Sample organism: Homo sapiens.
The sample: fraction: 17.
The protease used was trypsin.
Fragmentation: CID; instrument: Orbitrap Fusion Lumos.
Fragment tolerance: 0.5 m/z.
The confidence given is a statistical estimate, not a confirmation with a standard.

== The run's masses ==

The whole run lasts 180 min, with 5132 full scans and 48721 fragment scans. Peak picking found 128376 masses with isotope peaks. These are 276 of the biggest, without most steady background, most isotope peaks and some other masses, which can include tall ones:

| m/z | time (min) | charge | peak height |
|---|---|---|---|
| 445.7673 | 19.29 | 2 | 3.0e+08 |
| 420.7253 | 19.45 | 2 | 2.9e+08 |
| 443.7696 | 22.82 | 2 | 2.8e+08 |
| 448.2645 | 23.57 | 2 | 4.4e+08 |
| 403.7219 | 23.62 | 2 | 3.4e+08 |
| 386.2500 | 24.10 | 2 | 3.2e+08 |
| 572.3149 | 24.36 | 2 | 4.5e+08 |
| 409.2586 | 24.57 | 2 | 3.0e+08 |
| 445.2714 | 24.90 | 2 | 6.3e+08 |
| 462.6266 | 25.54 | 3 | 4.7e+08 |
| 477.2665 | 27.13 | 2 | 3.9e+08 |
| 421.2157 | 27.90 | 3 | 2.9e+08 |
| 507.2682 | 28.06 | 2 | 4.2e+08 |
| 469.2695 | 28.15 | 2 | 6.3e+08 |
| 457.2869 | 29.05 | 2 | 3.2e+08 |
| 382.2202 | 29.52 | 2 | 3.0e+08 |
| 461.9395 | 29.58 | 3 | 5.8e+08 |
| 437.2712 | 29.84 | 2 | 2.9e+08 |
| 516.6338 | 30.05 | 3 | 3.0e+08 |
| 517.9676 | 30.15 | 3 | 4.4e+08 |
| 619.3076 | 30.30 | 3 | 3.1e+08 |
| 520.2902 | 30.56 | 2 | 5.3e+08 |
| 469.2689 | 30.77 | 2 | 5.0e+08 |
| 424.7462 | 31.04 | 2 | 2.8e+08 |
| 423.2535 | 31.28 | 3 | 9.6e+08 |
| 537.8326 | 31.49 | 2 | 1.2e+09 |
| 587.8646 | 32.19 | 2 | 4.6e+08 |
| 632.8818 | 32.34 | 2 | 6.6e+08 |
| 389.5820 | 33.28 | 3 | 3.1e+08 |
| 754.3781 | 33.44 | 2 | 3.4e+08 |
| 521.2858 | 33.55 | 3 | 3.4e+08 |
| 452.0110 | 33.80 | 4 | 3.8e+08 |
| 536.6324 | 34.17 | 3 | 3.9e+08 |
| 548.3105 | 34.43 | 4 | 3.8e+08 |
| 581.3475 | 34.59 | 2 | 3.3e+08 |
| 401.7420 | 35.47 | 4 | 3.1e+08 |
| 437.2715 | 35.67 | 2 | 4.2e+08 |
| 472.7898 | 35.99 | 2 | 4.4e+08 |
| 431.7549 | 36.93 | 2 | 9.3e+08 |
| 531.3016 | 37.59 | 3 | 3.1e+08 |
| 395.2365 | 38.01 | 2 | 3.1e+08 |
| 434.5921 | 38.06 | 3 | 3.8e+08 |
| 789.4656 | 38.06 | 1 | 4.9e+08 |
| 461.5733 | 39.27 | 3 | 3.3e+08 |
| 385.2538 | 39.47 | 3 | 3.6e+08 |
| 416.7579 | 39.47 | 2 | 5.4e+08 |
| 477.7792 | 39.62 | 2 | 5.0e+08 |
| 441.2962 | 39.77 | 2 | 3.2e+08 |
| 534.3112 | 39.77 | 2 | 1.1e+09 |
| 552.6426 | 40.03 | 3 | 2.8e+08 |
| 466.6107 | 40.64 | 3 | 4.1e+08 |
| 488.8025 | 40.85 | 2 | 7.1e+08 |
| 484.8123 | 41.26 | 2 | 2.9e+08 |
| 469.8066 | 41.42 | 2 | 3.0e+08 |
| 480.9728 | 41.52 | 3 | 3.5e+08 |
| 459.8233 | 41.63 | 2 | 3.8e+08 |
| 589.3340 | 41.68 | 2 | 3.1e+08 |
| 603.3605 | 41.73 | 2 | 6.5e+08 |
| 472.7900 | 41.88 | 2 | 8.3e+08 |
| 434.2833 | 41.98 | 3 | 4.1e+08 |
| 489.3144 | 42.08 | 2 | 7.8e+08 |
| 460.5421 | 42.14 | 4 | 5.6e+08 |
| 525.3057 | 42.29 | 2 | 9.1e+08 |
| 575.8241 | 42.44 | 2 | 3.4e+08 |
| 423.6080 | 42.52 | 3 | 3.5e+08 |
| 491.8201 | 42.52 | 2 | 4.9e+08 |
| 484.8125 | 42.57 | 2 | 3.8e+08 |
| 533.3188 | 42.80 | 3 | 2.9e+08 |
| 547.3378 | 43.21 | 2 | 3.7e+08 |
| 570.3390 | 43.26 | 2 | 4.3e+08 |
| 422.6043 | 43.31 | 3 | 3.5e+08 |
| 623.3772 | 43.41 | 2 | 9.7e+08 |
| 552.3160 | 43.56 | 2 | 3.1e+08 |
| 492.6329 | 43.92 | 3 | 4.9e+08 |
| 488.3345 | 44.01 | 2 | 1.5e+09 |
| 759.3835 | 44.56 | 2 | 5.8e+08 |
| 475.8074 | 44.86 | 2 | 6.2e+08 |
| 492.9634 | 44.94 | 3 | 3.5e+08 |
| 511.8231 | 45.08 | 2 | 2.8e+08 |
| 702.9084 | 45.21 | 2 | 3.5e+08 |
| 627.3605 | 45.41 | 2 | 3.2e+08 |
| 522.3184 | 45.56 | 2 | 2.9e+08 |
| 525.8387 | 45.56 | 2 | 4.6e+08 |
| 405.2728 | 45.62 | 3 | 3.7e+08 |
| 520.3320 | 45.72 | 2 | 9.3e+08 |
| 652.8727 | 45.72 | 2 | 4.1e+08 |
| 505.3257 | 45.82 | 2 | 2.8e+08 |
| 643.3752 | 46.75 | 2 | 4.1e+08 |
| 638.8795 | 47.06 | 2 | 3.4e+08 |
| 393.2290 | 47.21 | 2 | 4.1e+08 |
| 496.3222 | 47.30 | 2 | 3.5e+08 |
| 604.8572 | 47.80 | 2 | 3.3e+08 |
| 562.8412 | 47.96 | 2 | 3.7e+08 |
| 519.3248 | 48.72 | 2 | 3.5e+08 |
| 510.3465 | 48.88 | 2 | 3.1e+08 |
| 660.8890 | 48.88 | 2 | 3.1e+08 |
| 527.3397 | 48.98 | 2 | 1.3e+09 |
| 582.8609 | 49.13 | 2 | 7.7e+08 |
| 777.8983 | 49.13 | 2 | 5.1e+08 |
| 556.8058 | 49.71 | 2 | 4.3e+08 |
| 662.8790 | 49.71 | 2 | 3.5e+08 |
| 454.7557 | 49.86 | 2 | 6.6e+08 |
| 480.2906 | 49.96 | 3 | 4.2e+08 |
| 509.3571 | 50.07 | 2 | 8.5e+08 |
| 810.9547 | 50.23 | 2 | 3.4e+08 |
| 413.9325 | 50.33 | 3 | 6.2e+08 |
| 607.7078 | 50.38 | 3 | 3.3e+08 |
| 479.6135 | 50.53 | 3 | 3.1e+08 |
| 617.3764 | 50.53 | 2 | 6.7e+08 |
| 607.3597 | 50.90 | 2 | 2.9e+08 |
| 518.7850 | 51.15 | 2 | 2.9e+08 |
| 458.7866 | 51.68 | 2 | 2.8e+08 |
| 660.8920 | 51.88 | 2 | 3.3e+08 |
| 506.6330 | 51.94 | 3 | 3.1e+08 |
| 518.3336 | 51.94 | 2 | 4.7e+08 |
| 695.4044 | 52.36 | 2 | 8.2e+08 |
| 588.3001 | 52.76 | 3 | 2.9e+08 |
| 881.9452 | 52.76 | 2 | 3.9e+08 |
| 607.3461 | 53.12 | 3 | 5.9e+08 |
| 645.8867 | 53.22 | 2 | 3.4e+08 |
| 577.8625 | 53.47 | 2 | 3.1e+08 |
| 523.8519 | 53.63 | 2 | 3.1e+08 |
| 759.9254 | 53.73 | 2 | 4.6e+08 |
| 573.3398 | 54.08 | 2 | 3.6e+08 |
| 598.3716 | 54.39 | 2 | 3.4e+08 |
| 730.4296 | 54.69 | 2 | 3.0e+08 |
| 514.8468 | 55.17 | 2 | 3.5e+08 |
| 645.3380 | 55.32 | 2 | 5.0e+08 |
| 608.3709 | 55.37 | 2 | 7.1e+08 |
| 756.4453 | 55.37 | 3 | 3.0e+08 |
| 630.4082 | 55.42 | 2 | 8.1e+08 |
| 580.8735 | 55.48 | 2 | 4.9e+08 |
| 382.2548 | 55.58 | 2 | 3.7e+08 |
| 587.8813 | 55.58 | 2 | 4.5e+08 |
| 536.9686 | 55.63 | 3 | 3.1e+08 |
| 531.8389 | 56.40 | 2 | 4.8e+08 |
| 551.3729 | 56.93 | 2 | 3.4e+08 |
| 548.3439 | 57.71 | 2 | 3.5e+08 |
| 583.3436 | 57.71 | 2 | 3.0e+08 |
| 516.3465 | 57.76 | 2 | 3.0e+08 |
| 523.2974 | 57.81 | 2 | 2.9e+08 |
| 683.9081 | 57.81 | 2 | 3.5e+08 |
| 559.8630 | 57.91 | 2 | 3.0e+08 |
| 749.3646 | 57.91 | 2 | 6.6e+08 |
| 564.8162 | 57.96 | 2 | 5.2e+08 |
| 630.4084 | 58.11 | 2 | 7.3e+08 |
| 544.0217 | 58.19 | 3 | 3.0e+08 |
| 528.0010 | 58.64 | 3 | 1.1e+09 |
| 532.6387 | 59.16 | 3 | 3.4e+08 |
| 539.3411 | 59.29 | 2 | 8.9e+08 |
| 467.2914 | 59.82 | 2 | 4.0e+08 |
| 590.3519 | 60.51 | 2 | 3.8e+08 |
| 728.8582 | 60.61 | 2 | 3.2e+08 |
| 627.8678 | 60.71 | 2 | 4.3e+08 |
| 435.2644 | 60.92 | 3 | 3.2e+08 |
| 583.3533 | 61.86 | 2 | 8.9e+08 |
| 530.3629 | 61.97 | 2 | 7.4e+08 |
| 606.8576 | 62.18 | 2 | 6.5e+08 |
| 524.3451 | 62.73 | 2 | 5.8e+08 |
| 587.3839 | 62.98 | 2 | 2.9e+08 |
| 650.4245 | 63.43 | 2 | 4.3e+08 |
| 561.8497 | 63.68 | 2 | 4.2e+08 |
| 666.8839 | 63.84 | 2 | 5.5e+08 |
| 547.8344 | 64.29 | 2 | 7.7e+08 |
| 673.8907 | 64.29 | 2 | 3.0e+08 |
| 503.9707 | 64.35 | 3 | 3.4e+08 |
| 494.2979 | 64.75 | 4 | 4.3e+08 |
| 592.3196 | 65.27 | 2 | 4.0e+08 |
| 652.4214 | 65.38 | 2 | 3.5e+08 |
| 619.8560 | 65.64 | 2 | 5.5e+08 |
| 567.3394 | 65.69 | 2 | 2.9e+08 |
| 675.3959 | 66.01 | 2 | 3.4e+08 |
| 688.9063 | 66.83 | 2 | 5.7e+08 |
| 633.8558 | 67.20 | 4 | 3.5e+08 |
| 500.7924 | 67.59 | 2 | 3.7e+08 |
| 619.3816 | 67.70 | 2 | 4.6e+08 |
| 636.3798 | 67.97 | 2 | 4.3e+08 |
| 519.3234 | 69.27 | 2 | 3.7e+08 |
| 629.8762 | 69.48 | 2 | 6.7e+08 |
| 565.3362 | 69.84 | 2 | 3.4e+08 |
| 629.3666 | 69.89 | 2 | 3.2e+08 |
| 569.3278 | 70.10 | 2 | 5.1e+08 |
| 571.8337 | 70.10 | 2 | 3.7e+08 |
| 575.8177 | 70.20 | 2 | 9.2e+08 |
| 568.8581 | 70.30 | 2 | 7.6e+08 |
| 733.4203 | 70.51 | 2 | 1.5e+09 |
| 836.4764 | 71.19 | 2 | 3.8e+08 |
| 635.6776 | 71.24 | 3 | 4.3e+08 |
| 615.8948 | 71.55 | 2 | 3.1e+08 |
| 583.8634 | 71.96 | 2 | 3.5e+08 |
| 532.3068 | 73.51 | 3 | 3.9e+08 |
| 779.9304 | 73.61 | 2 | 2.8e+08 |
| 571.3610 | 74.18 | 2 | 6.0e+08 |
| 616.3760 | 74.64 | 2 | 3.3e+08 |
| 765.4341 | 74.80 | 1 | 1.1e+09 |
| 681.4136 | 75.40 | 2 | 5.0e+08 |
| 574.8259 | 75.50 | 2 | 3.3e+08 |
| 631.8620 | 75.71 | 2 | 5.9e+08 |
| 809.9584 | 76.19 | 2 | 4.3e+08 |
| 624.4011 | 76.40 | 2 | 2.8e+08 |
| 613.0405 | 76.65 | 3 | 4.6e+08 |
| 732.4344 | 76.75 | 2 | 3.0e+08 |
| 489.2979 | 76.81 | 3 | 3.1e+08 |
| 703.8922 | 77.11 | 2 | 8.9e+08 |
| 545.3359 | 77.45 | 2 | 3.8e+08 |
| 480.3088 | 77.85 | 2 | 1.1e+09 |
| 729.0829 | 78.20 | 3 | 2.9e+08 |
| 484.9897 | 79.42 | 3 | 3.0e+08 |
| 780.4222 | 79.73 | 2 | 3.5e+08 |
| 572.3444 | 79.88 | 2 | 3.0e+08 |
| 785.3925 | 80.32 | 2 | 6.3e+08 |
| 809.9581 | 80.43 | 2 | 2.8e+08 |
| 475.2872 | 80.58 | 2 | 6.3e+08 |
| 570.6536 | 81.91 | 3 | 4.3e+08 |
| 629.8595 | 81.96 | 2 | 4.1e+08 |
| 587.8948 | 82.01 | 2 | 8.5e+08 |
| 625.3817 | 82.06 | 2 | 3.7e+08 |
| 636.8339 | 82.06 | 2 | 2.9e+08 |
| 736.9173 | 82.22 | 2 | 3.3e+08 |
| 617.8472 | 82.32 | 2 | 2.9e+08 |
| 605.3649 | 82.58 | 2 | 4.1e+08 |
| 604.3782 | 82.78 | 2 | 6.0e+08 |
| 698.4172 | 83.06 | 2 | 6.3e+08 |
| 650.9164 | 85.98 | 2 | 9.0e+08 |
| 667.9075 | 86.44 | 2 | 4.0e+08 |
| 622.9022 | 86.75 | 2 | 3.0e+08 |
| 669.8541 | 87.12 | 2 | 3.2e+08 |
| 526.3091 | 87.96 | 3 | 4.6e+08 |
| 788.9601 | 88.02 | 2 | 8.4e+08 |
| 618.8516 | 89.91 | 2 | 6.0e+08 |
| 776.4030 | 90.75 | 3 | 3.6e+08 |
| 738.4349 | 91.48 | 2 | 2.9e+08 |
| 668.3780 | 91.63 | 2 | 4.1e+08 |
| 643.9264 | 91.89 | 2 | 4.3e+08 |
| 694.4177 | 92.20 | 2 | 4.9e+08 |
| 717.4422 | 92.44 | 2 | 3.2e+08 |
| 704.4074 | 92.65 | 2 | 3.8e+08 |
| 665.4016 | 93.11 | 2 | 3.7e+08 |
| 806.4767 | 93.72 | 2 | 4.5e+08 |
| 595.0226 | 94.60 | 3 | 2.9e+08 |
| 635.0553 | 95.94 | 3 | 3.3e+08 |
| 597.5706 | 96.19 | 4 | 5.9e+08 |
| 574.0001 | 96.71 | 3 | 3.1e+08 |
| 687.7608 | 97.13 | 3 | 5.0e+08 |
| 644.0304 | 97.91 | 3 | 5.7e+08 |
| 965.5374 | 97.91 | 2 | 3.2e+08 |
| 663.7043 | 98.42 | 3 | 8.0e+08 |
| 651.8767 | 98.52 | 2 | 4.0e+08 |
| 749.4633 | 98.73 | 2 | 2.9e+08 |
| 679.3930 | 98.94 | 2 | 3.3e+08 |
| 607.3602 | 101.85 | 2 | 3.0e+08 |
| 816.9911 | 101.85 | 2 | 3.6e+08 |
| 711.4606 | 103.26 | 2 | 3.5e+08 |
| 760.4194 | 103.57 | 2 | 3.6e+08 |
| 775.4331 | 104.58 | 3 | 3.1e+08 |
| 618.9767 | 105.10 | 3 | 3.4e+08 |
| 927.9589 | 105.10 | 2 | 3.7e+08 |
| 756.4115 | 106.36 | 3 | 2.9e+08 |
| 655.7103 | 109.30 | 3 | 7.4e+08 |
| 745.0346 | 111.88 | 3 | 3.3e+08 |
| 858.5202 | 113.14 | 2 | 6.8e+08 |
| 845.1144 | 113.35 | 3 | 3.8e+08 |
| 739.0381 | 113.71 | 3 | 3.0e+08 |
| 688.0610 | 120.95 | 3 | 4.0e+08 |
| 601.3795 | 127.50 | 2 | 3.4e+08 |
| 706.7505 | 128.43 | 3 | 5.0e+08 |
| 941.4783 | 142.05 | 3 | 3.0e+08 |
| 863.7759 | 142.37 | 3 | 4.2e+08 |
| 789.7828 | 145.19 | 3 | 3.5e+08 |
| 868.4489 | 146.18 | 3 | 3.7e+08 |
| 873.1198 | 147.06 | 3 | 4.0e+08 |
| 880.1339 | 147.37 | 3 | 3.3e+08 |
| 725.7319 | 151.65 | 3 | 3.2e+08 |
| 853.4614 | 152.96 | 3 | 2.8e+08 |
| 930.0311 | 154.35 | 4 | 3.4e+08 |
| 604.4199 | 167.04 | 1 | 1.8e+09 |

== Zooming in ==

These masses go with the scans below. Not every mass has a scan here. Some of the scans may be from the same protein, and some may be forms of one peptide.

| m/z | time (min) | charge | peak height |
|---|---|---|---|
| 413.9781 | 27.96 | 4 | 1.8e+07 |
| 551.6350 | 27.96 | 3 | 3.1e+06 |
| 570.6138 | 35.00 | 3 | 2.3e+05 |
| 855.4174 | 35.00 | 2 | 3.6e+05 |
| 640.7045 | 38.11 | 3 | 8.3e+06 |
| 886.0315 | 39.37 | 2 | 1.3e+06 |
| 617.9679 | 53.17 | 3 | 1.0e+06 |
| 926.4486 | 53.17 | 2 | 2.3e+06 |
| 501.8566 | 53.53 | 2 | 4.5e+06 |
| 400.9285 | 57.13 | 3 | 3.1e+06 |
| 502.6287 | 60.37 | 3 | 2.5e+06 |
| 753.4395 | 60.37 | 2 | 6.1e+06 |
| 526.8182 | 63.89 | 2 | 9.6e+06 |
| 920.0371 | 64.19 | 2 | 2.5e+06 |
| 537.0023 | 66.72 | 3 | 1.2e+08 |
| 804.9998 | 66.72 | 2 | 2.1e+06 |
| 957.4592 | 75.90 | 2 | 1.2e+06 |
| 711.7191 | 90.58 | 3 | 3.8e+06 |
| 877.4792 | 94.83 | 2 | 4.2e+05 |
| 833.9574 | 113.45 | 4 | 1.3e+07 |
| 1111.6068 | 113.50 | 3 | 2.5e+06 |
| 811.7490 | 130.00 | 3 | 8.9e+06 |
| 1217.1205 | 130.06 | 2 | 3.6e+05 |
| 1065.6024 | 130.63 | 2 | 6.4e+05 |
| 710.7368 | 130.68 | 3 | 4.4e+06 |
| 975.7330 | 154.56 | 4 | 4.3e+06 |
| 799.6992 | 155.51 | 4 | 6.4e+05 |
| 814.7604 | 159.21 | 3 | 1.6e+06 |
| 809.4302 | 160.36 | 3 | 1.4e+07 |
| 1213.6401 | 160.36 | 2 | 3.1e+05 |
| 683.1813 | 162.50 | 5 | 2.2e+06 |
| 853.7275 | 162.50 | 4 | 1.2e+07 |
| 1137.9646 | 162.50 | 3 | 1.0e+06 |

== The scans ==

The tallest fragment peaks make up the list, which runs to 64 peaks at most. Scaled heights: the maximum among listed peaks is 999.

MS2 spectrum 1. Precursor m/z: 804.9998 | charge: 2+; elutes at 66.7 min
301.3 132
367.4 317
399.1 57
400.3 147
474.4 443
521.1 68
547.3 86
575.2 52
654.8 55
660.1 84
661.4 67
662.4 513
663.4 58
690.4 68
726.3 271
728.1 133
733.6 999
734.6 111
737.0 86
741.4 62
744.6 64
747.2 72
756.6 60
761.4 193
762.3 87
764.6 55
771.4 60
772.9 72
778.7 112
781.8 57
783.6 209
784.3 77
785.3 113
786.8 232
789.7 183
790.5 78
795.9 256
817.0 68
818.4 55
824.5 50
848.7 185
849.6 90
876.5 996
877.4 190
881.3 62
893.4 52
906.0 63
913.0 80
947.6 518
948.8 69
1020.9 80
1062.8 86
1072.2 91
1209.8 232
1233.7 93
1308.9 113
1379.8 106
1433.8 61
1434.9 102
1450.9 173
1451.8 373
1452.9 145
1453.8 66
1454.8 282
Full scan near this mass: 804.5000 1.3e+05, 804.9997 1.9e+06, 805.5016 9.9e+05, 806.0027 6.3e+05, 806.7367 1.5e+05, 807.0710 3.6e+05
Fragment annotation: y2 733.6; y3 848.7; y4 947.6; y4^2 474.4; y5 1062.8; y6 1209.8; y7 1308.9; b1 301.3; b2 400.3; b3 547.3; b4 662.4; b5 761.4; b6 876.5; b7 1233.7; precursor-H2O^2 795.9; b4 13C 663.4; y2 13C 734.6; b5 13C 762.3; y3 13C 849.6; b6 13C 877.4; y4 13C 948.8
Rank 1: [+229.1629]-AVFDVDK[+229.1629]K[+229.1629]
Chance of being right: 0.99
Other possibilities: none close

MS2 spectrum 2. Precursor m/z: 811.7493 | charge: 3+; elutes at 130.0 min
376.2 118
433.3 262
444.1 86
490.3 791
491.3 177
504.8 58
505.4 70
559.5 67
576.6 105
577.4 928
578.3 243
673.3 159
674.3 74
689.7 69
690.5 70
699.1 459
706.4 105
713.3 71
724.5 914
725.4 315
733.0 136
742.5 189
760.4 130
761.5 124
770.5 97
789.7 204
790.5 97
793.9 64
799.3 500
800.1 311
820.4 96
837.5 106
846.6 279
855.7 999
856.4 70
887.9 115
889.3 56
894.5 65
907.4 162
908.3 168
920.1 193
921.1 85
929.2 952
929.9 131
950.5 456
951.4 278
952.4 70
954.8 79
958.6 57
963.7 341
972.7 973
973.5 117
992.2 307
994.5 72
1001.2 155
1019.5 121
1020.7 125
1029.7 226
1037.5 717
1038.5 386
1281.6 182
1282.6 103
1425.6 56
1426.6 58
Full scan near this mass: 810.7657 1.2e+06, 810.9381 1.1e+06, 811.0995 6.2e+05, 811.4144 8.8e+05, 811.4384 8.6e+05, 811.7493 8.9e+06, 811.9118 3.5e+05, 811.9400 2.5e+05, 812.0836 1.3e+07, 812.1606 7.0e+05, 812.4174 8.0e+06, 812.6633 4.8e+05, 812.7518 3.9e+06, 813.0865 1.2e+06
Fragment annotation: y1 376.2; y2 433.3; y3 490.3; y4 577.4; y5 724.5; y6 837.5; y7 894.5; y9^2 504.8; y13^2 699.1; y14^2 742.5; b6 950.5; b7 1037.5; b9 1281.6; b11 1425.6; b11^2 713.3; b13^2 770.5; b14^2 799.3; b15^2 855.7; b16^2 929.2; b17^2 972.7; b18^2 1001.2; b19^2 1029.7; y5-H2O 706.4; y6-NH3 820.4; b7-H2O 1019.5; b12-H2O^2 733.0; b15-H2O^2 846.6; b16-H2O^2 920.1; b17-H2O^2 963.7; b18-H2O^2 992.2; b19-H2O^2 1020.7; y3 13C 491.3; y4 13C 578.3; y5 13C 725.4; b7 13C 1038.5; b9 13C 1282.6; b11 13C 1426.6
Rank 1: [+229.1629]-LTDEDFSPFGSGGGLFSGGK[+229.1629]
Chance of being right: 0.99
Other possibilities: none close

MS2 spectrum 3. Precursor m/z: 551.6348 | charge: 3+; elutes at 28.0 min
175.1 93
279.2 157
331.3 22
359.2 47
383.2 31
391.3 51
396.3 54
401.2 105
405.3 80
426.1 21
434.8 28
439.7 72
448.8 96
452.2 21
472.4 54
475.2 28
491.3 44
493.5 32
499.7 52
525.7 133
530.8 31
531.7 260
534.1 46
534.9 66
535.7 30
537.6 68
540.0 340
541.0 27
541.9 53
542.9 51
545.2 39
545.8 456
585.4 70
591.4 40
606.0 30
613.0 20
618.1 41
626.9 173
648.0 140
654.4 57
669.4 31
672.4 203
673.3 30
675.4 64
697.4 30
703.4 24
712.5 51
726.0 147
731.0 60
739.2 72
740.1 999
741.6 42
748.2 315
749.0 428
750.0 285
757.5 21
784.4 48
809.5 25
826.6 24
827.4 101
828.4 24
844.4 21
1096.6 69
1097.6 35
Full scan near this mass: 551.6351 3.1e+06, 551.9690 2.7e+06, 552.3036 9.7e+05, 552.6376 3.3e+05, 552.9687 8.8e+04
Fragment annotation: y1 175.1; y3 401.2; y4^2 279.2; y6 757.5; y7 844.4; y8^2 491.3; y9^2 534.9; y10^2 591.4; y11^2 648.0; b1 359.2; b2 472.4; b3 585.4; b4 672.4; b5 809.5; b5^2 405.3; b6^2 448.8; b8 1096.6; b9^2 626.9; b10^2 675.4; b11^2 740.1; y3-H2O 383.2; y5-NH3 669.4; y7-NH3 827.4; y9-H2O^2 525.7; b4-H2O 654.4; b8-H2O^2 540.0; a1 331.3; precursor-H2O^3 545.8; b4 13C 673.3; y7-NH3 13C 828.4; b8 13C 1097.6
Rank 1: [+229.1629]-ELLSHSAERPER
Chance of being right: 0.99
Other possibilities: none close

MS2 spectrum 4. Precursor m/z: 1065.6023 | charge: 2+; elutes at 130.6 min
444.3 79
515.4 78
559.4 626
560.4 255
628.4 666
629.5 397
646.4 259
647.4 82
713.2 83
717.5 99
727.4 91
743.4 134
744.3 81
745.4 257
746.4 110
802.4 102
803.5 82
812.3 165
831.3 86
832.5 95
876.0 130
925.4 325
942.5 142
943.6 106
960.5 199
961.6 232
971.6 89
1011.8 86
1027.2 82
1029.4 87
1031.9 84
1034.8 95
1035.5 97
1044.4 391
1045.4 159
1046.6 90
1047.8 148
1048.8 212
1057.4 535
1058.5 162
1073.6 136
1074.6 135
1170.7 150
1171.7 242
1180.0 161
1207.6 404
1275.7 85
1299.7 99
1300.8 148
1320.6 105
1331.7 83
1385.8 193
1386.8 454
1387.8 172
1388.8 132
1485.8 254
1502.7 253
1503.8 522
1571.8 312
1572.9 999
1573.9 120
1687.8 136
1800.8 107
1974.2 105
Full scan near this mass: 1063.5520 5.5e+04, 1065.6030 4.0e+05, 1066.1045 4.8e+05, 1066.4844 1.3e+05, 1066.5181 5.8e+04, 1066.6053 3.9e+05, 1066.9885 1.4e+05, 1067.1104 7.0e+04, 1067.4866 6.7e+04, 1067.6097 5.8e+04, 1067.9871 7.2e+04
Fragment annotation: y4 515.4; y5 628.4; y6 743.4; y10 1170.7; y12 1385.8; y14 1571.8; b2 444.3; b3 559.4; b4 646.4; b5 745.4; b6 832.5; b7 960.5; b8 1073.6; b12 1502.7; b5-H2O 727.4; b7-H2O 942.5; b12-NH3 1485.8; a5 717.5; b3 13C 560.4; b4 13C 647.4; y6 13C 744.3; b5 13C 746.4; b7-H2O 13C 943.6
Rank 1: [+229.1629]-TLDSVSQISNIDLLNLR
Chance of being right: 0.99
Other possibilities: none close

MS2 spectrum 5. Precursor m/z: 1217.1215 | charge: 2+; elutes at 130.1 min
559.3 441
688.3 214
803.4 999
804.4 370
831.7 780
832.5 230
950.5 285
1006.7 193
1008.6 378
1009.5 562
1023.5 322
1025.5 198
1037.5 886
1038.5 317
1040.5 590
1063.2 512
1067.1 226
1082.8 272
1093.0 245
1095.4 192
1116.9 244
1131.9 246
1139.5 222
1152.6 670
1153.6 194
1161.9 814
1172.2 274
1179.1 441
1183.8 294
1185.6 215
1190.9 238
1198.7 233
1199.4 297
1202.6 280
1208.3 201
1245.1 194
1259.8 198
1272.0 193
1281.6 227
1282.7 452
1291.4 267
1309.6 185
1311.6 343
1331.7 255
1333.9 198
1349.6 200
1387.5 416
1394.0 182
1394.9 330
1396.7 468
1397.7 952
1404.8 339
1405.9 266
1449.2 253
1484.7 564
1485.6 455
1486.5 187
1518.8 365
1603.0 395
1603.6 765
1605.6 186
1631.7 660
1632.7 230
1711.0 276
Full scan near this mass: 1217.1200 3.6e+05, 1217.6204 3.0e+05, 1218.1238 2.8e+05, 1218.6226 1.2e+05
The same neutral mass as scan 2, at another charge and at about the same time. Recurring here: scan 2's b6, b7 and b9.
Fragment annotation: y9 1008.6; y11 1152.6; y13 1396.7; b3 559.3; b4 688.3; b5 803.4; b6 950.5; b7 1037.5; b9 1281.6; a7 1009.5; precursor-H2O^2 1208.3; b5 13C 804.4; b7 13C 1038.5; y11 13C 1153.6
Rank 1: [+229.1629]-LTDEDFSPFGSGGGLFSGGK[+229.1629]
Chance of being right: 0.90
Other possibilities: none close

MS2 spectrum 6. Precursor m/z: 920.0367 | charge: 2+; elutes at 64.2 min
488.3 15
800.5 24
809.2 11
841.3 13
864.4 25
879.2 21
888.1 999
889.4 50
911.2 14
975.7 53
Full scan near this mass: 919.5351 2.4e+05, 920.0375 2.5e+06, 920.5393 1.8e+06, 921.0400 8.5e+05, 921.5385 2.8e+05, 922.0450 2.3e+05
Fragment annotation: y4 975.7; b5 864.4
Rank 1: [+229.1629]-M[+15.9949]IMQDK[+229.1629]LEK[+229.1629]
Chance of being right: 0.35
Other possibilities: [+229.1629]-MIM[+15.9949]QDK[+229.1629]LEK[+229.1629] [0.25]
The site of the modification is ambiguous.

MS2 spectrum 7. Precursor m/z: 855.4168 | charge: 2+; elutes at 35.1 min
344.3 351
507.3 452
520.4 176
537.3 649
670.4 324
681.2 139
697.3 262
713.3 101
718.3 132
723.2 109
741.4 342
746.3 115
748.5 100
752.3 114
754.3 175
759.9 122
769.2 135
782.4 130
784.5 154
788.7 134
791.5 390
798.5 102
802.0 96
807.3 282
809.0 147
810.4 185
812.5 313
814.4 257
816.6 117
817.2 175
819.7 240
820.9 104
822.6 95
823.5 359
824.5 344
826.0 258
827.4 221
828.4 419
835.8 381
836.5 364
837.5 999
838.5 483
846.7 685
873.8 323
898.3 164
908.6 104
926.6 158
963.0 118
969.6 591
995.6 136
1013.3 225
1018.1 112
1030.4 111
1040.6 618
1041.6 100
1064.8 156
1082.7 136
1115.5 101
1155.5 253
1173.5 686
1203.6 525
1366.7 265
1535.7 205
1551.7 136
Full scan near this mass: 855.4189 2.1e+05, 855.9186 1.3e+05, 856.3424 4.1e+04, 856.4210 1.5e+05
Fragment annotation: y5 537.3; y6 697.3; y8 898.3; y9 969.6; y10 1040.6; y11 1203.6; y12 1366.7; b1 344.3; b2 507.3; b3 670.4; b4 741.4; b5 812.5; b6 926.6; b8 1173.5; b12 1535.7; b6-H2O 908.6; b7-H2O 995.6; b8-H2O 1155.5; y7 or a5 784.5; precursor-H2O^2 846.7; y10 13C 1041.6
Rank 1: [+229.1629]-NYYAANSC[+57.0215]PPPAR
Chance of being right: 0.99
Other possibilities: none close

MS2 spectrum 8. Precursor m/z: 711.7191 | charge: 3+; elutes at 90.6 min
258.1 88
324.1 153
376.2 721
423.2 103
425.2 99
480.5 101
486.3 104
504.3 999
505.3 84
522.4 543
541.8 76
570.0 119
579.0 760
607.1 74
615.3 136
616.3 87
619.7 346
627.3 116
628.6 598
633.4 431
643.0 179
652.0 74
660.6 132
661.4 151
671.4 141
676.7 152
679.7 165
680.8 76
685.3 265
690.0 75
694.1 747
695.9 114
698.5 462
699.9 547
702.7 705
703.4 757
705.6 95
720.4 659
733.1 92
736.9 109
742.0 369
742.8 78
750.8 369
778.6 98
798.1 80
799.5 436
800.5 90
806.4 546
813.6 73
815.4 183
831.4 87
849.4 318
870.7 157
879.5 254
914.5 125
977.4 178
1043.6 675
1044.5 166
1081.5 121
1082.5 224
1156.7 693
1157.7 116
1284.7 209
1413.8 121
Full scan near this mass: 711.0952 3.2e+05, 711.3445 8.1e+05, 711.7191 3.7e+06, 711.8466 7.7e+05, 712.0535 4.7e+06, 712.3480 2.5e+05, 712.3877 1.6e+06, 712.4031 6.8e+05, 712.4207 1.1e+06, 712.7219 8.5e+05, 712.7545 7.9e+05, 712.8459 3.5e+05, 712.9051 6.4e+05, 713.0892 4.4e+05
Fragment annotation: y1 376.2; y2 504.3; y3 633.4; y4 720.4; y5 849.4; y5^2 425.2; y6 977.4; b4 671.4; b5 799.5; b6 914.5; b7 1043.6; b7^2 522.4; b8 1156.7; b8^2 579.0; b9 1284.7; b9^2 643.0; b10 1413.8; b11^2 750.8; b12^2 815.4; b13^2 879.5; y2-H2O 486.3; y3-H2O 615.3; y4-NH3 703.4; y5-H2O 831.4; b8-H2O^2 570.0; b10-H2O^2 698.5; b11-H2O^2 742.0; b12-H2O^2 806.4; b13-H2O^2 870.7; y2 13C 505.3; b5 13C 800.5; b7 13C 1044.5; b8 13C 1157.7
Rank 1: [+229.1629]-LTNLQDELQESEQK[+229.1629]
Chance of being right: 0.99
Other possibilities: none close

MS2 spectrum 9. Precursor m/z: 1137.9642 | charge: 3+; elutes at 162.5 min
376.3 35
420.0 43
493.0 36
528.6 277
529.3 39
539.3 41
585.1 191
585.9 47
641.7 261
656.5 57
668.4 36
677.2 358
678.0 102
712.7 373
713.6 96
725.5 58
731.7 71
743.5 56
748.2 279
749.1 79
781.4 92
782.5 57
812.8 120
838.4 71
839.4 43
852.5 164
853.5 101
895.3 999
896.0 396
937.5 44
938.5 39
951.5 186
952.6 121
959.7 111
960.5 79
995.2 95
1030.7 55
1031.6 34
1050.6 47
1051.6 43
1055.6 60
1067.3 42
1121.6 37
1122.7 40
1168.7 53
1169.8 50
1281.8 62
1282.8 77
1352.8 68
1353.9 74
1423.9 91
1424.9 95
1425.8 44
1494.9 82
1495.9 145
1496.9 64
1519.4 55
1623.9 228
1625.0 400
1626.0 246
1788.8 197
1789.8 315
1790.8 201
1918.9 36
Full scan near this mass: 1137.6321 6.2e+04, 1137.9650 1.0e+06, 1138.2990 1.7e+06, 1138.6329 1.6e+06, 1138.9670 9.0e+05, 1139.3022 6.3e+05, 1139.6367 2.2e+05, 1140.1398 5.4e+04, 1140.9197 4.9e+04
Fragment annotation: y1 376.3; y2 539.3; y4 781.4; y5 852.5; y6 951.5; y7 1050.6; y8 1121.6; y14 1788.8; y14^2 895.3; y15^2 959.7; y16^2 995.2; y17^2 1030.7; y19^2 1122.7; b4 656.5; b5 743.5; b8 1055.6; b8^2 528.6; b9 1168.7; b9^2 585.1; b10 1281.8; b10^2 641.7; b11 1352.8; b11^2 677.2; b12 1423.9; b12^2 712.7; b13 1494.9; b13^2 748.2; b14 1623.9; b14^2 812.8; b5-H2O 725.5; b6-H2O 838.4; y4 13C 782.5; b6-H2O 13C 839.4; y5 13C 853.5; y6 13C 952.6; b9 13C 1169.8; b12 13C 1424.9
Rank 1: [+229.1629]-TVLLSLQALLAAAEPDDPQDAVVANQYK[+229.1629]
Chance of being right: 0.99
Other possibilities: none close

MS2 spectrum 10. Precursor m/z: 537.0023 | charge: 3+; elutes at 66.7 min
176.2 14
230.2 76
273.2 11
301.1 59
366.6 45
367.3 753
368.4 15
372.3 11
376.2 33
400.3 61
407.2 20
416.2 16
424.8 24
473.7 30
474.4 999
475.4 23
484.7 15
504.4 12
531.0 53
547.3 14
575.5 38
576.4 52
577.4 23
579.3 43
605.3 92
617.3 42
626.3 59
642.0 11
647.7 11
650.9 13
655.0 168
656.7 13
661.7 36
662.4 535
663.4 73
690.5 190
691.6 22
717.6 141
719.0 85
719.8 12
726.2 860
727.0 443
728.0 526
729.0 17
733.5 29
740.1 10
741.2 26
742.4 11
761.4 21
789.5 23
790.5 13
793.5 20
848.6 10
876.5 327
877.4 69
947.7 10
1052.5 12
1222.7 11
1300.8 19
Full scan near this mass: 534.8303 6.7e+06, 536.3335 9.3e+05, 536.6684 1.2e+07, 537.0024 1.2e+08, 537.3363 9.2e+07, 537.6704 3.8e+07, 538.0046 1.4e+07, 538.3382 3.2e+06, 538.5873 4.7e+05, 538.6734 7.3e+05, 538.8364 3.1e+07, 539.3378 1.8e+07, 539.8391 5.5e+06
The same neutral mass as scan 1, in a different charge state and at about the same time. The peaks in common include that scan's b1, b2, b4, b5, b6, y2 and y4^2.
Fragment annotation: y1 376.2; y2 733.5; y2^2 367.3; y3^2 424.8; y4^2 474.4; y6^2 605.3; y7^2 655.0; b1 301.1; b2 400.3; b4 662.4; b5 761.4; b6 876.5; b7^2 617.3; b4 13C 663.4; b6 13C 877.4
Rank 1: [+229.1629]-AVFDVDK[+229.1629]K[+229.1629]
Chance of being right: 0.99
Other possibilities: none close

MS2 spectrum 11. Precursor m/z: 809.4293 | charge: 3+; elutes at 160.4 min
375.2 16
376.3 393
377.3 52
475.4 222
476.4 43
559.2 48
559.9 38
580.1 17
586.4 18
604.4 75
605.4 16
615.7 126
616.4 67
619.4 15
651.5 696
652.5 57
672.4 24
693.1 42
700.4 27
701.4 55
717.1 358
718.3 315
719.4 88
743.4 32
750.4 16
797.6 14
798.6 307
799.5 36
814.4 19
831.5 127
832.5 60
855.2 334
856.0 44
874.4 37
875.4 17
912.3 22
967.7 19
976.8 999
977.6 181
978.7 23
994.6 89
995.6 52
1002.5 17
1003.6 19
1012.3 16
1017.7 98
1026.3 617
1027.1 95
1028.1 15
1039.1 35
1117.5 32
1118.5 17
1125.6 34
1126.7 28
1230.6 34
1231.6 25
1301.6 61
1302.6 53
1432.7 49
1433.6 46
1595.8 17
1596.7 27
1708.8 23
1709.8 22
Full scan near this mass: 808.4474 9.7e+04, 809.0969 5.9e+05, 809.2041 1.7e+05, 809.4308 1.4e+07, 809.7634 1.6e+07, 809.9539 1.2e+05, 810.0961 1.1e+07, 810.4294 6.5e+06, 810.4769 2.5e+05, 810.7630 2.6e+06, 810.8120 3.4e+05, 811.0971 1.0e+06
Fragment annotation: y1 376.3; y2 475.4; y3 604.4; y4 718.3; y5 831.5; y6 994.6; y7 1125.6; b4 672.4; b5 743.4; b6 874.4; b8 1117.5; b9 1230.6; b9^2 615.7; b10 1301.6; b10^2 651.5; b11 1432.7; b11^2 717.1; b12 1595.8; b12^2 798.6; b13 1708.8; b13^2 855.2; b15^2 976.8; b16^2 1026.3; y4-H2O 700.4; y4-NH3 701.4; y1 13C 377.3; y2 13C 476.4; y3 13C 605.4; y4 13C 719.4; y5 13C 832.5; b6 13C 875.4; y6 13C 995.6; b8 13C 1118.5; y7 13C 1126.7; b9 13C 1231.6; b10 13C 1302.6; b11 13C 1433.6; b13 13C 1709.8
Rank 1: [+229.1629]-EALEAMQDLAMYINEVK[+229.1629]
Chance of being right: 0.99
Other possibilities: none close

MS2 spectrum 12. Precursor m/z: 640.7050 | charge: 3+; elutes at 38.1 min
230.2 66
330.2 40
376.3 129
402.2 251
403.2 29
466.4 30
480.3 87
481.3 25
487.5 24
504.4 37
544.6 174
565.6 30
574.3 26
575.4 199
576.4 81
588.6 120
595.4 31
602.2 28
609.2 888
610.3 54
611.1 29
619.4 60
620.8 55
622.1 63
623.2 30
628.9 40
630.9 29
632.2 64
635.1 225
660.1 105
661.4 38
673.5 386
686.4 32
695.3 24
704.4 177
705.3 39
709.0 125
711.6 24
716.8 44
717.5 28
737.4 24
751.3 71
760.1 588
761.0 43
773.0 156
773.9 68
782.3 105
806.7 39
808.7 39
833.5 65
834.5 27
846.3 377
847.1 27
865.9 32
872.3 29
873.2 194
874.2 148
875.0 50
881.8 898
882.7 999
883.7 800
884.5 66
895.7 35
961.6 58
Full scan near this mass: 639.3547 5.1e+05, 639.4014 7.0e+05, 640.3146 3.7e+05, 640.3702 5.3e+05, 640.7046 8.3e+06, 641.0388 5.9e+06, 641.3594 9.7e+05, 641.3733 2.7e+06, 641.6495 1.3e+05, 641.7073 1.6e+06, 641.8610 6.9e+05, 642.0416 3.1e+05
Fragment annotation: y1 376.3; y2 504.4; y3 575.4; y4 704.4; y5 833.5; y6 961.6; y7^2 660.1; y9^2 760.1; b2 402.2; b4 602.2; b5^2 480.3; b6^2 544.6; b7^2 609.2; b8^2 673.5; b9^2 709.0; b10^2 773.0; y4-H2O 686.4; precursor-H2O^3 635.1; b2 13C 403.2; y3 13C 576.4; y4 13C 705.3; y5 13C 834.5
Rank 1: [+229.1629]-GDSIK[+229.1629]QEEAQK[+229.1629]
Chance of being right: 0.99
Other possibilities: none close

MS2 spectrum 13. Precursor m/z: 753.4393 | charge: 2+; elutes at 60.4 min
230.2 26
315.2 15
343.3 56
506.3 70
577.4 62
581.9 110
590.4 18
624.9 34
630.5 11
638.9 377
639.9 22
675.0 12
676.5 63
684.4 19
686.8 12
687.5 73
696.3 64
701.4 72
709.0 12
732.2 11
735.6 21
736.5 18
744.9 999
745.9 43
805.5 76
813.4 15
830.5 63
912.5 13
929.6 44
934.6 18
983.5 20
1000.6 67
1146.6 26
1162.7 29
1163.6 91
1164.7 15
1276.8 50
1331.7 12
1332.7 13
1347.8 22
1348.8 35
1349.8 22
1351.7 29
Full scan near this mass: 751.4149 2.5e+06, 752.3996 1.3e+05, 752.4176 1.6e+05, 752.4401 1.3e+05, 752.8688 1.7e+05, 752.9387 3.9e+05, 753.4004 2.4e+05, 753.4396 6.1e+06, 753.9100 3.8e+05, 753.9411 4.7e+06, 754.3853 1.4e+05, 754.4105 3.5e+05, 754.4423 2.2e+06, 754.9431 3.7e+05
Fragment annotation: y2 230.2; y4 701.4; y5 830.5; y6 929.6; y7 1000.6; y8 1163.6; b1 343.3; b2 506.3; b3 577.4; b4 676.5; b5 805.5; b6 1162.7; b6^2 581.9; b7 1276.8; b7^2 638.9; b8^2 687.5; y7-NH3 983.5; y8-NH3 1146.6; a1 315.2; precursor-H2O^2 744.9; y8 13C 1164.7
Rank 1: [+229.1629]-LYAVEK[+229.1629]NPN
Chance of being right: 0.99
Other possibilities: none close

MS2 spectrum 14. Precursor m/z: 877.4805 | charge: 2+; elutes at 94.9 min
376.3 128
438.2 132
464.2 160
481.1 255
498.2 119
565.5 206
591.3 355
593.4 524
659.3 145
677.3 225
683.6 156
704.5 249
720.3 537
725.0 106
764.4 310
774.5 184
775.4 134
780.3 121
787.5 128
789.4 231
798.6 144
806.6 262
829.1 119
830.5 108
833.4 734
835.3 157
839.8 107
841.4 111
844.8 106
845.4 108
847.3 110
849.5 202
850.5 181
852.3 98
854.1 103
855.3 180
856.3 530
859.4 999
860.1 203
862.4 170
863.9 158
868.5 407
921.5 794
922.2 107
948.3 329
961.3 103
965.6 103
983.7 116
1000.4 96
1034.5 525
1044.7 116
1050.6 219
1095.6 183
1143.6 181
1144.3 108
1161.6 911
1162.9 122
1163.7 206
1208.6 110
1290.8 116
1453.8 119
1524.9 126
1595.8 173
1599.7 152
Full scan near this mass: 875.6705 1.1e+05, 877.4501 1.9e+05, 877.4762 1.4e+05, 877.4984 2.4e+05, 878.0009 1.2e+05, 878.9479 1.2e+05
Fragment annotation: y1 376.3; y4 720.3; y5 833.4; y6 948.3; y7 1095.6; y8 1208.6; b4 659.3; b5 806.6; b6 921.5; b7 1034.5; b5-NH3 789.4; precursor-H2O^2 868.5
Rank 1: [+229.1629]-TSQLFDLPC[+57.0215]SK[+229.1629]
Chance of being right: 0.99
Other possibilities: none close

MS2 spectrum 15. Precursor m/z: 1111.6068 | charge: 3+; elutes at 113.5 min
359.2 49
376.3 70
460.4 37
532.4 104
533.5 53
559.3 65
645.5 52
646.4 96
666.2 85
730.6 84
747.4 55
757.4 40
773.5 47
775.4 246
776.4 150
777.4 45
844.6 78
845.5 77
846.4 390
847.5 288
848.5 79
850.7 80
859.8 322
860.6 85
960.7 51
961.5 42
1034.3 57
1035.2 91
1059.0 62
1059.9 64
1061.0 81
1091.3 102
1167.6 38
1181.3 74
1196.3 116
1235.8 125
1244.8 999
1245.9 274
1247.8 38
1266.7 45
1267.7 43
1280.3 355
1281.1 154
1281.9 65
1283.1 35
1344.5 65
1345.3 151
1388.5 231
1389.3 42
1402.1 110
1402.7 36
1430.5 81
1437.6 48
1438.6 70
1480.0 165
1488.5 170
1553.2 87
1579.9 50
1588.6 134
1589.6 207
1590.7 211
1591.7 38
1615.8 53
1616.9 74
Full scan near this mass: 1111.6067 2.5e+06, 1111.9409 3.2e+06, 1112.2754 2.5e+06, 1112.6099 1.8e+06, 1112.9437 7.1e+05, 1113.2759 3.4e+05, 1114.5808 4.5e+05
Fragment annotation: y1 376.3; y3 532.4; y4 645.5; y5 773.5; y6 844.6; y8^2 666.2; y9^2 730.6; y11^2 859.8; y13^2 960.7; y14^2 1034.3; b1 359.2; b2 460.4; b3 559.3; b4 646.4; b5 775.4; b6 846.4; b10 1266.7; b13 1615.8; b5-H2O 757.4; a5 747.4; b5 13C 776.4; b10 13C 1267.7
Rank 1: [+229.1629]-ETVSEAPPLLFSDEEEK[+229.1629]EAQLGVK[+229.1629]
Chance of being right: 0.99
Other possibilities: none close

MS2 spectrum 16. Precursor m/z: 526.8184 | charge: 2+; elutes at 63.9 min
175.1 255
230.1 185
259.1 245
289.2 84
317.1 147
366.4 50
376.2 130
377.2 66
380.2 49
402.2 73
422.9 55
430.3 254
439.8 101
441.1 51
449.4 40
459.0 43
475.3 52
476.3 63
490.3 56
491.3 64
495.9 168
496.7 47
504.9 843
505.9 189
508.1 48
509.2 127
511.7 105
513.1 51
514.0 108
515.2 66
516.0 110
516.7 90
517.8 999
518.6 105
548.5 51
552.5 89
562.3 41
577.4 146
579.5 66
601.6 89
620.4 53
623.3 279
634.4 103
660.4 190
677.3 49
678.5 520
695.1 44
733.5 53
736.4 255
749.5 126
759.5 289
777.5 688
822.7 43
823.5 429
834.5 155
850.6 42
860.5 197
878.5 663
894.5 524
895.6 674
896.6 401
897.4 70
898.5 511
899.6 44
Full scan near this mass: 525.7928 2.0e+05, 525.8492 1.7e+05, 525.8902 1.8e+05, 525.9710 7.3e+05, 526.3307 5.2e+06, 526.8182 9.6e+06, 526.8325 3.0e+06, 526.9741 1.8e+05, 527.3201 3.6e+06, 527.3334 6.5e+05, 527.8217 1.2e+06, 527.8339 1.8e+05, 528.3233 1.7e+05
Fragment annotation: y1 175.1; y4 476.3; y5 623.3; y6 736.4; b1 317.1; b2 430.3; b3 577.4; b4 678.5; b5 777.5; b6 878.5; y2-NH3 259.1; b4-H2O 660.4; b5-H2O 759.5; b6-H2O 860.5; a1 289.2; a2 402.2; a5 749.5; a6 850.6; precursor-H2O^2 517.8
Rank 1: [+229.1629]-SIFTVTR
Chance of being right: 0.99
Other possibilities: none close

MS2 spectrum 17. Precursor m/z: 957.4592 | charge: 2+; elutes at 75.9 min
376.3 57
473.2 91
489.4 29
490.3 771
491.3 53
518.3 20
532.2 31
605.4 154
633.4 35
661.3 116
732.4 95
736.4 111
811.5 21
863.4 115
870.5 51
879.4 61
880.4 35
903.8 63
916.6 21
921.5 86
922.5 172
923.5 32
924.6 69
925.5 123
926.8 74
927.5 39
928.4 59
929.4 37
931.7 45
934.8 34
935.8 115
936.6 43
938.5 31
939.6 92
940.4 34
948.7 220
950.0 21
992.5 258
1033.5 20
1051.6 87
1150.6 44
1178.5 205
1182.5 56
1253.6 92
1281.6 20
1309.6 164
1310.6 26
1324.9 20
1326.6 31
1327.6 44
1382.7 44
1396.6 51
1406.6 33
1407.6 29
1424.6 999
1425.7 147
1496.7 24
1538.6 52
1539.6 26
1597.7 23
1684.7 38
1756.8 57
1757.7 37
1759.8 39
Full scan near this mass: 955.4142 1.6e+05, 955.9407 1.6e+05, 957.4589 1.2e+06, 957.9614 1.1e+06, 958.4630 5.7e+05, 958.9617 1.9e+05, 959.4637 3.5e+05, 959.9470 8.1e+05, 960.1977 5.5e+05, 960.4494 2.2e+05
Fragment annotation: y1 376.3; y2 490.3; y3 605.4; y4 736.4; y5 922.5; y6 1051.6; y7 1182.5; y8 1253.6; y9 1382.7; y10 1496.7; y11 1597.7; b3 532.2; b4 661.3; b5 732.4; b6 863.4; b7 992.5; b8 1178.5; b9 1309.6; b10 1424.6; b11 1538.6; y2-NH3 473.2; y6-H2O 1033.5; b10-H2O 1406.6; a4 633.4; a8 1150.6; a9 1281.6; a10 1396.6; precursor-H2O^2 948.7; y2 13C 491.3; y5 13C 923.5; b9 13C 1310.6; b10 13C 1425.7; b11 13C 1539.6
Rank 1: [+229.1629]-STNEAMEWMN[+0.9840]NK[+229.1629]
Chance of being right: 0.98
Other possibilities: none close

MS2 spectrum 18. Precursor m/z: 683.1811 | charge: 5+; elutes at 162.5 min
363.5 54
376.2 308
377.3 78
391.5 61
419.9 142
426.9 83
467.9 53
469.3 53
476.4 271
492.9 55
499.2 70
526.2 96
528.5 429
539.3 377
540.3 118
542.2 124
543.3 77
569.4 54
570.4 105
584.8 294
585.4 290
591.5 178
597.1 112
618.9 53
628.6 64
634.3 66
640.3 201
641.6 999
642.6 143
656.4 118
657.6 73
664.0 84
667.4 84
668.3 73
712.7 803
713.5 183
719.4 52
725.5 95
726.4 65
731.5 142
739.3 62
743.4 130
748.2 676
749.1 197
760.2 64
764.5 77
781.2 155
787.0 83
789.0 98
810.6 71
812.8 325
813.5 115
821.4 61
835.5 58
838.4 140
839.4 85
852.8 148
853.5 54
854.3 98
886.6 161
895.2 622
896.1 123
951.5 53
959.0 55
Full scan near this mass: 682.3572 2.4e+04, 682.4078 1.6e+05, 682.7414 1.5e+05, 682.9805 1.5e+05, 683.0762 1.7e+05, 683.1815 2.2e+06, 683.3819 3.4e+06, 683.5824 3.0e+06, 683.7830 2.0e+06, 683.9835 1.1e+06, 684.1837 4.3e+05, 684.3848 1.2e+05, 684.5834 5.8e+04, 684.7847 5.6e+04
The same neutral mass as scan 9, in a different charge state and at about the same time. Recurring here: that scan's b8^2, b12^2, b14^2, y1, y2, y4, y6 and y14^2.
Fragment annotation: y1 376.2; y2 539.3; y3 667.4; y4 781.2; y5^2 426.9; y6 951.5; y6^2 476.4; y9^2 618.9; y11^2 731.5; y12^2 789.0; y14^2 895.2; b4 656.4; b5 743.4; b8^2 528.5; b12^2 712.7; b14^2 812.8; y5-NH3 835.5; b5-H2O 725.5; y1 13C 377.3; y2 13C 540.3
Rank 1: [+229.1629]-TVLLSLQALLAAAEPDDPQDAVVANQYK[+229.1629]
Chance of being right: 0.99
Other possibilities: none close

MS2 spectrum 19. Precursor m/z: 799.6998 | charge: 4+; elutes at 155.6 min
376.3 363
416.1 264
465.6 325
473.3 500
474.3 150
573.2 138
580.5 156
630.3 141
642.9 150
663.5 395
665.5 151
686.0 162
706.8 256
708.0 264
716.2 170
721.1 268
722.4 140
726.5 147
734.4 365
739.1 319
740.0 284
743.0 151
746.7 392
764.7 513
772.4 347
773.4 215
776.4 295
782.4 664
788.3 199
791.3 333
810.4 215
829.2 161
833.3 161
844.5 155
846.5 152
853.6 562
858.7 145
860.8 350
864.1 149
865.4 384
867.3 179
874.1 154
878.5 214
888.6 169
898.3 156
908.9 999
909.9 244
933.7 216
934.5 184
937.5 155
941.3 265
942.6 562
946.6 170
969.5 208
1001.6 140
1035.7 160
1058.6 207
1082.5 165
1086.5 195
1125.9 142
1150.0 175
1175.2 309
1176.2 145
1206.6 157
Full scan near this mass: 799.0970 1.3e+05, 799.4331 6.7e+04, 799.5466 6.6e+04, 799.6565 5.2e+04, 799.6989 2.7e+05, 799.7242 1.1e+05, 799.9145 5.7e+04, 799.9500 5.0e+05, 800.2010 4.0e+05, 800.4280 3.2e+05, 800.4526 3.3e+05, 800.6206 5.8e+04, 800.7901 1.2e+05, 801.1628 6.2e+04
Fragment annotation: y1 376.3; y2 473.3; y4^2 465.6; y8^2 665.5; y9^2 739.1; y18^3 846.5; b11^2 746.7; b13^2 860.8; b15^2 969.5; y2 13C 474.3
Rank 1: [+229.1629]-TLESNLFDDNIDIFADLTVK[+229.1629]PK[+229.1629]
Chance of being right: 0.99
Other possibilities: none close

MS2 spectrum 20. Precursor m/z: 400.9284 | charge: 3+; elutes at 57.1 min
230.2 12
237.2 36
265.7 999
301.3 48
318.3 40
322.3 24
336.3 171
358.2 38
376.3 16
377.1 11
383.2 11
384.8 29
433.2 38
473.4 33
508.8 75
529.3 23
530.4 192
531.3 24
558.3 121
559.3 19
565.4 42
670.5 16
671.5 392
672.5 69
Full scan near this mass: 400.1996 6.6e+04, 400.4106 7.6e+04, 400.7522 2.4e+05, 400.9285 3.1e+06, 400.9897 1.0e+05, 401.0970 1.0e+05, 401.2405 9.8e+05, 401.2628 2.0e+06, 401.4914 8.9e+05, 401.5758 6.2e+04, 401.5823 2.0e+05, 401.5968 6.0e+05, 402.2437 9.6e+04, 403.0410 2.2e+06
Fragment annotation: y1 376.3; y2 433.2; y3 530.4; y3^2 265.7; y4^2 322.3; b4 558.3; b5 671.5; b5^2 336.3; b6^2 384.8; y3 13C 531.3; b4 13C 559.3; b5 13C 672.5
Rank 1: [+229.1629]-GASLLPGK[+229.1629]
Chance of being right: 0.80
Other possibilities: [+229.1629]-VGTALPGK[+229.1629] [0.15]
Different peptides fit this precursor.

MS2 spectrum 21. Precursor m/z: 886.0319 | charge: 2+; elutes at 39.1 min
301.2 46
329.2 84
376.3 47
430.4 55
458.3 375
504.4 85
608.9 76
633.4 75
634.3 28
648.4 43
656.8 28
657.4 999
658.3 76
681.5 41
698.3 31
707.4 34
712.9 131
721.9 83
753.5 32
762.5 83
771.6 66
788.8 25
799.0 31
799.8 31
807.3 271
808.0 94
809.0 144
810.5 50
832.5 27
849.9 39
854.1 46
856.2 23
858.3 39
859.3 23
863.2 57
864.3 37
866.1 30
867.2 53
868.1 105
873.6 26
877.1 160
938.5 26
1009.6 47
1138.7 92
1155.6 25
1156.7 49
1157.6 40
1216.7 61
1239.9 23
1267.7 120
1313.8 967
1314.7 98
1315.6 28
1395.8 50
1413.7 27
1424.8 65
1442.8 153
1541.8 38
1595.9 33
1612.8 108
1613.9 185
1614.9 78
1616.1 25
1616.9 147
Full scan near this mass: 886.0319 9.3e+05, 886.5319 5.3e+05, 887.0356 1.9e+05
Fragment annotation: y1 376.3; y2 504.4; y3 633.4; y4 762.5; y6 1216.7; y6^2 608.9; y7 1313.8; y7^2 657.4; y8 1442.8; y8^2 721.9; b1 329.2; b2 458.3; b5 1009.6; b6 1138.7; b7 1267.7; b8 1395.8; y8-H2O 1424.8; y8-H2O^2 712.9; a1 301.2; a2 430.4; precursor-H2O^2 877.1; y7 13C 1314.7
Rank 1: [+229.1629]-VEPPK[+229.1629]EEQK[+229.1629]
Chance of being right: 0.99
Other possibilities: none close

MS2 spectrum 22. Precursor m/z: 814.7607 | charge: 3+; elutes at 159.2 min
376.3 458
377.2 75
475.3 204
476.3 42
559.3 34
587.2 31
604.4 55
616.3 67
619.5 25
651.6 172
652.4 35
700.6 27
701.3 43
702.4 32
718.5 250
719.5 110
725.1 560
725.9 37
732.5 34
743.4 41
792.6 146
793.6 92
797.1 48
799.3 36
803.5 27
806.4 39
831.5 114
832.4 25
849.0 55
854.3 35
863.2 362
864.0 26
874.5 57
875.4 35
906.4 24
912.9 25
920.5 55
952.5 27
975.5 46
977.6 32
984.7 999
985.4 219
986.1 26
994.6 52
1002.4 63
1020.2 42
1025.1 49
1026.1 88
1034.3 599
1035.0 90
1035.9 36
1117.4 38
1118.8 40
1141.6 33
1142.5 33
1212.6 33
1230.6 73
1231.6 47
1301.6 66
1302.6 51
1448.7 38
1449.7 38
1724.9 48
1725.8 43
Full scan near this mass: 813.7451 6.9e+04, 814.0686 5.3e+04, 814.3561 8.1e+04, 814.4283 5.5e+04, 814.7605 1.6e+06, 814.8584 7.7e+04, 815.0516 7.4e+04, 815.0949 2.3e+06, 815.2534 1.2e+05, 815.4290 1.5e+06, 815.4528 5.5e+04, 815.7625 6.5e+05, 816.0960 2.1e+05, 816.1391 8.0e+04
Against scan 11, the neutral mass is about 15.99 Da heavier. Shared peaks include scan 11's b10, b10^2, y1, y2, y3, y4, y5 and y6. Moved by the same mass, divided by the ion's charge: that scan's b11 to 1448.7, b11^2 to 725.1, b12^2 to 806.4, b13 to 1724.9, b13^2 to 863.2.
Fragment annotation: y1 376.3; y2 475.3; y3 604.4; y4 718.5; y5 831.5; y6 994.6; y7 1141.6; b5 743.4; b6 874.5; b7 1002.4; b8 1117.4; b8^2 559.3; b9 1230.6; b10 1301.6; b10^2 651.6; b11 1448.7; b11^2 725.1; b12^2 806.4; b13 1724.9; b13^2 863.2; b15^2 984.7; b16^2 1034.3; y6-NH3 977.6; b7-NH3 985.4; b15-H2O^2 975.5; b16-H2O^2 1025.1; y1 13C 377.2; y2 13C 476.3; y4 13C 719.5; y5 13C 832.4; b6 13C 875.4; b9 13C 1231.6; b10 13C 1302.6; b11 13C 1449.7; b13 13C 1725.8
Rank 1: [+229.1629]-EALEAMQDLAM[+15.9949]YINEVK[+229.1629]
Chance of being right: 0.99
Other possibilities: none close

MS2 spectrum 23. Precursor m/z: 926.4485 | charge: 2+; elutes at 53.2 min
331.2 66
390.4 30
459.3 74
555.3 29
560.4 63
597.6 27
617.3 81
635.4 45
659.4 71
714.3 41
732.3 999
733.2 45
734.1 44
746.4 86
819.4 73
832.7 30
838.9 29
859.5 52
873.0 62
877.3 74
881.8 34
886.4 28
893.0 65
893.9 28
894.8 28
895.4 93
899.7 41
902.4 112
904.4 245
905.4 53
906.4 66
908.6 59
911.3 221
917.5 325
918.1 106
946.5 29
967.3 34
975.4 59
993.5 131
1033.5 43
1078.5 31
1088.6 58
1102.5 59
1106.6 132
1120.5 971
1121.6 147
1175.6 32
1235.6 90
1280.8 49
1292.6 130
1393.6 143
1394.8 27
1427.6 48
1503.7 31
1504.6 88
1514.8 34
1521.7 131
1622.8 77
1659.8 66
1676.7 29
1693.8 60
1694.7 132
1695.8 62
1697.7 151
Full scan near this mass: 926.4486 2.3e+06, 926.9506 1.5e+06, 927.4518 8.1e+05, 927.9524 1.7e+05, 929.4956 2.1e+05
Fragment annotation: y5 659.4; y6 746.4; y7 859.5; y8 946.5; y9 1033.5; y10 1120.5; y11 1235.6; y12 1292.6; y13 1393.6; y14 1521.7; b1 331.2; b2 459.3; b3 560.4; b4 617.3; b5 732.3; b6 819.4; b7 906.4; b8 993.5; b9 1106.6; b11 1280.8; b12 1427.6; b13 1514.8; y4-NH3 555.3; y10-H2O 1102.5; y14-H2O 1503.7; y14-NH3 1504.6; b5-H2O 714.3; b8-H2O 975.4; b9-H2O 1088.6; b10-H2O 1175.6; b14-H2O 1659.8; a9 1078.5; precursor-H2O^2 917.5; b5 13C 733.2; y10 13C 1121.6; y13 13C 1394.8
Rank 1: [+229.1629]-TQTGDSSSISSFSYR
Chance of being right: 0.99
Other possibilities: none close

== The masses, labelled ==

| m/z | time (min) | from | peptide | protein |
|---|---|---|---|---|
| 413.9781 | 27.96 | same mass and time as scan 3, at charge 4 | [+229.1629]-ELLSHSAERPER | VAV2 |
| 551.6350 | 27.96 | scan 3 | [+229.1629]-ELLSHSAERPER | VAV2 |
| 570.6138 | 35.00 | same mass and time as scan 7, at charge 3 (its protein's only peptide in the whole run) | [+229.1629]-NYYAANSC[+57.0215]PPPAR | ZMAT3 (rests on one peptide) |
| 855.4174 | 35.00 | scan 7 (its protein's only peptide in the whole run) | [+229.1629]-NYYAANSC[+57.0215]PPPAR | ZMAT3 (rests on one peptide) |
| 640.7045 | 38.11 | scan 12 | [+229.1629]-GDSIK[+229.1629]QEEAQK[+229.1629] | ATRIP |
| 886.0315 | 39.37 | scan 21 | [+229.1629]-VEPPK[+229.1629]EEQK[+229.1629] | HSPA4 |
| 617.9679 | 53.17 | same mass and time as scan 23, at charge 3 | [+229.1629]-TQTGDSSSISSFSYR | GRIPAP1 |
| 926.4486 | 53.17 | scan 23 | [+229.1629]-TQTGDSSSISSFSYR | GRIPAP1 |
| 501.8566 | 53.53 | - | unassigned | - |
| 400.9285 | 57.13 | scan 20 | [+229.1629]-GASLLPGK[+229.1629] (uncertain) | WASHC2A (or a close relative), if the peptide is right |
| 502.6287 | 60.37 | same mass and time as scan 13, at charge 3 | [+229.1629]-LYAVEK[+229.1629]NPN | PRMT5 |
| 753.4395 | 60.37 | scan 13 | [+229.1629]-LYAVEK[+229.1629]NPN | PRMT5 |
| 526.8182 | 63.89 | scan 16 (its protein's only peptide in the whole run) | [+229.1629]-SIFTVTR | KAT2A (rests on one peptide) |
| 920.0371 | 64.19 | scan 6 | [+229.1629]-M[+15.9949]IMQDK[+229.1629]LEK[+229.1629] (only a guess) | HSPA4 (or a close relative), if the peptide is right |
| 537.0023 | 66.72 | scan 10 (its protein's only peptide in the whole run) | [+229.1629]-AVFDVDK[+229.1629]K[+229.1629] | OXCT1 (rests on one peptide) |
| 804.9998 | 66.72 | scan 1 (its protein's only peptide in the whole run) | [+229.1629]-AVFDVDK[+229.1629]K[+229.1629] | OXCT1 (rests on one peptide) |
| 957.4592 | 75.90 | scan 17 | [+229.1629]-STNEAMEWMN[+0.9840]NK[+229.1629] | HSPA4 |
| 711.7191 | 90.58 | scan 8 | [+229.1629]-LTNLQDELQESEQK[+229.1629] | KIF20B |
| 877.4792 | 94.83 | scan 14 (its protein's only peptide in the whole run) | [+229.1629]-TSQLFDLPC[+57.0215]SK[+229.1629] | ATXN1 (rests on one peptide) |
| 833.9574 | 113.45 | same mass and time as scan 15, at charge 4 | [+229.1629]-ETVSEAPPLLFSDEEEK[+229.1629]EAQLGVK[+229.1629] | WASHC2A (or a close relative) |
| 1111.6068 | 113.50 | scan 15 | [+229.1629]-ETVSEAPPLLFSDEEEK[+229.1629]EAQLGVK[+229.1629] | WASHC2A (or a close relative) |
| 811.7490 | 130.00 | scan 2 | [+229.1629]-LTDEDFSPFGSGGGLFSGGK[+229.1629] | WASHC2A (or a close relative) |
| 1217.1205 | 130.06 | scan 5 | [+229.1629]-LTDEDFSPFGSGGGLFSGGK[+229.1629] | WASHC2A (or a close relative) |
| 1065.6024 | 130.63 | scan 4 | [+229.1629]-TLDSVSQISNIDLLNLR | KIF20B |
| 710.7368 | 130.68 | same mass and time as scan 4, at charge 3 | [+229.1629]-TLDSVSQISNIDLLNLR | KIF20B |
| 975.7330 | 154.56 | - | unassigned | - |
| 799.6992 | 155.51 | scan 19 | [+229.1629]-TLESNLFDDNIDIFADLTVK[+229.1629]PK[+229.1629] | WASHC2A (or a close relative) |
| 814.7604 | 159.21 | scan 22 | [+229.1629]-EALEAMQDLAM[+15.9949]YINEVK[+229.1629] | VAV2 |
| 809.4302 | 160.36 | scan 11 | [+229.1629]-EALEAMQDLAMYINEVK[+229.1629] | VAV2 |
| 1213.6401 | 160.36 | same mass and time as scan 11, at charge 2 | [+229.1629]-EALEAMQDLAMYINEVK[+229.1629] | VAV2 |
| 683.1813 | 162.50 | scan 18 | [+229.1629]-TVLLSLQALLAAAEPDDPQDAVVANQYK[+229.1629] | UBE2K |
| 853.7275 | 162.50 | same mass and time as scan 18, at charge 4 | [+229.1629]-TVLLSLQALLAAAEPDDPQDAVVANQYK[+229.1629] | UBE2K |
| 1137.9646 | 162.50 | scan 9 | [+229.1629]-TVLLSLQALLAAAEPDDPQDAVVANQYK[+229.1629] | UBE2K |

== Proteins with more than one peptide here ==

- Scans 2, 5, 15 and 19: 3 peptides of WASH complex subunit 2A (WASHC2A, Q641Q2). These scans cover residues 346-365, 717-740 and 1257-1278 of its 1341 residues. Each could also come from a close relative. Scan 20 may belong here too.
- Scans 3, 11 and 22: 2 peptides of Guanine nucleotide exchange factor VAV2 (VAV2, P52735). These scans cover residues 345-356 and 361-377 of its 878 residues.
- Scans 4 and 8: 2 peptides of Kinesin-like protein KIF20B (KIF20B, Q96Q89). These scans cover residues 994-1010 and 1441-1454 of its 1820 residues.
- Scans 17 and 21: 2 peptides of Heat shock 70 kDa protein 4 (HSPA4, P34932). These scans cover residues 737-748 and 790-798 of its 840 residues. Scan 6 may belong here too.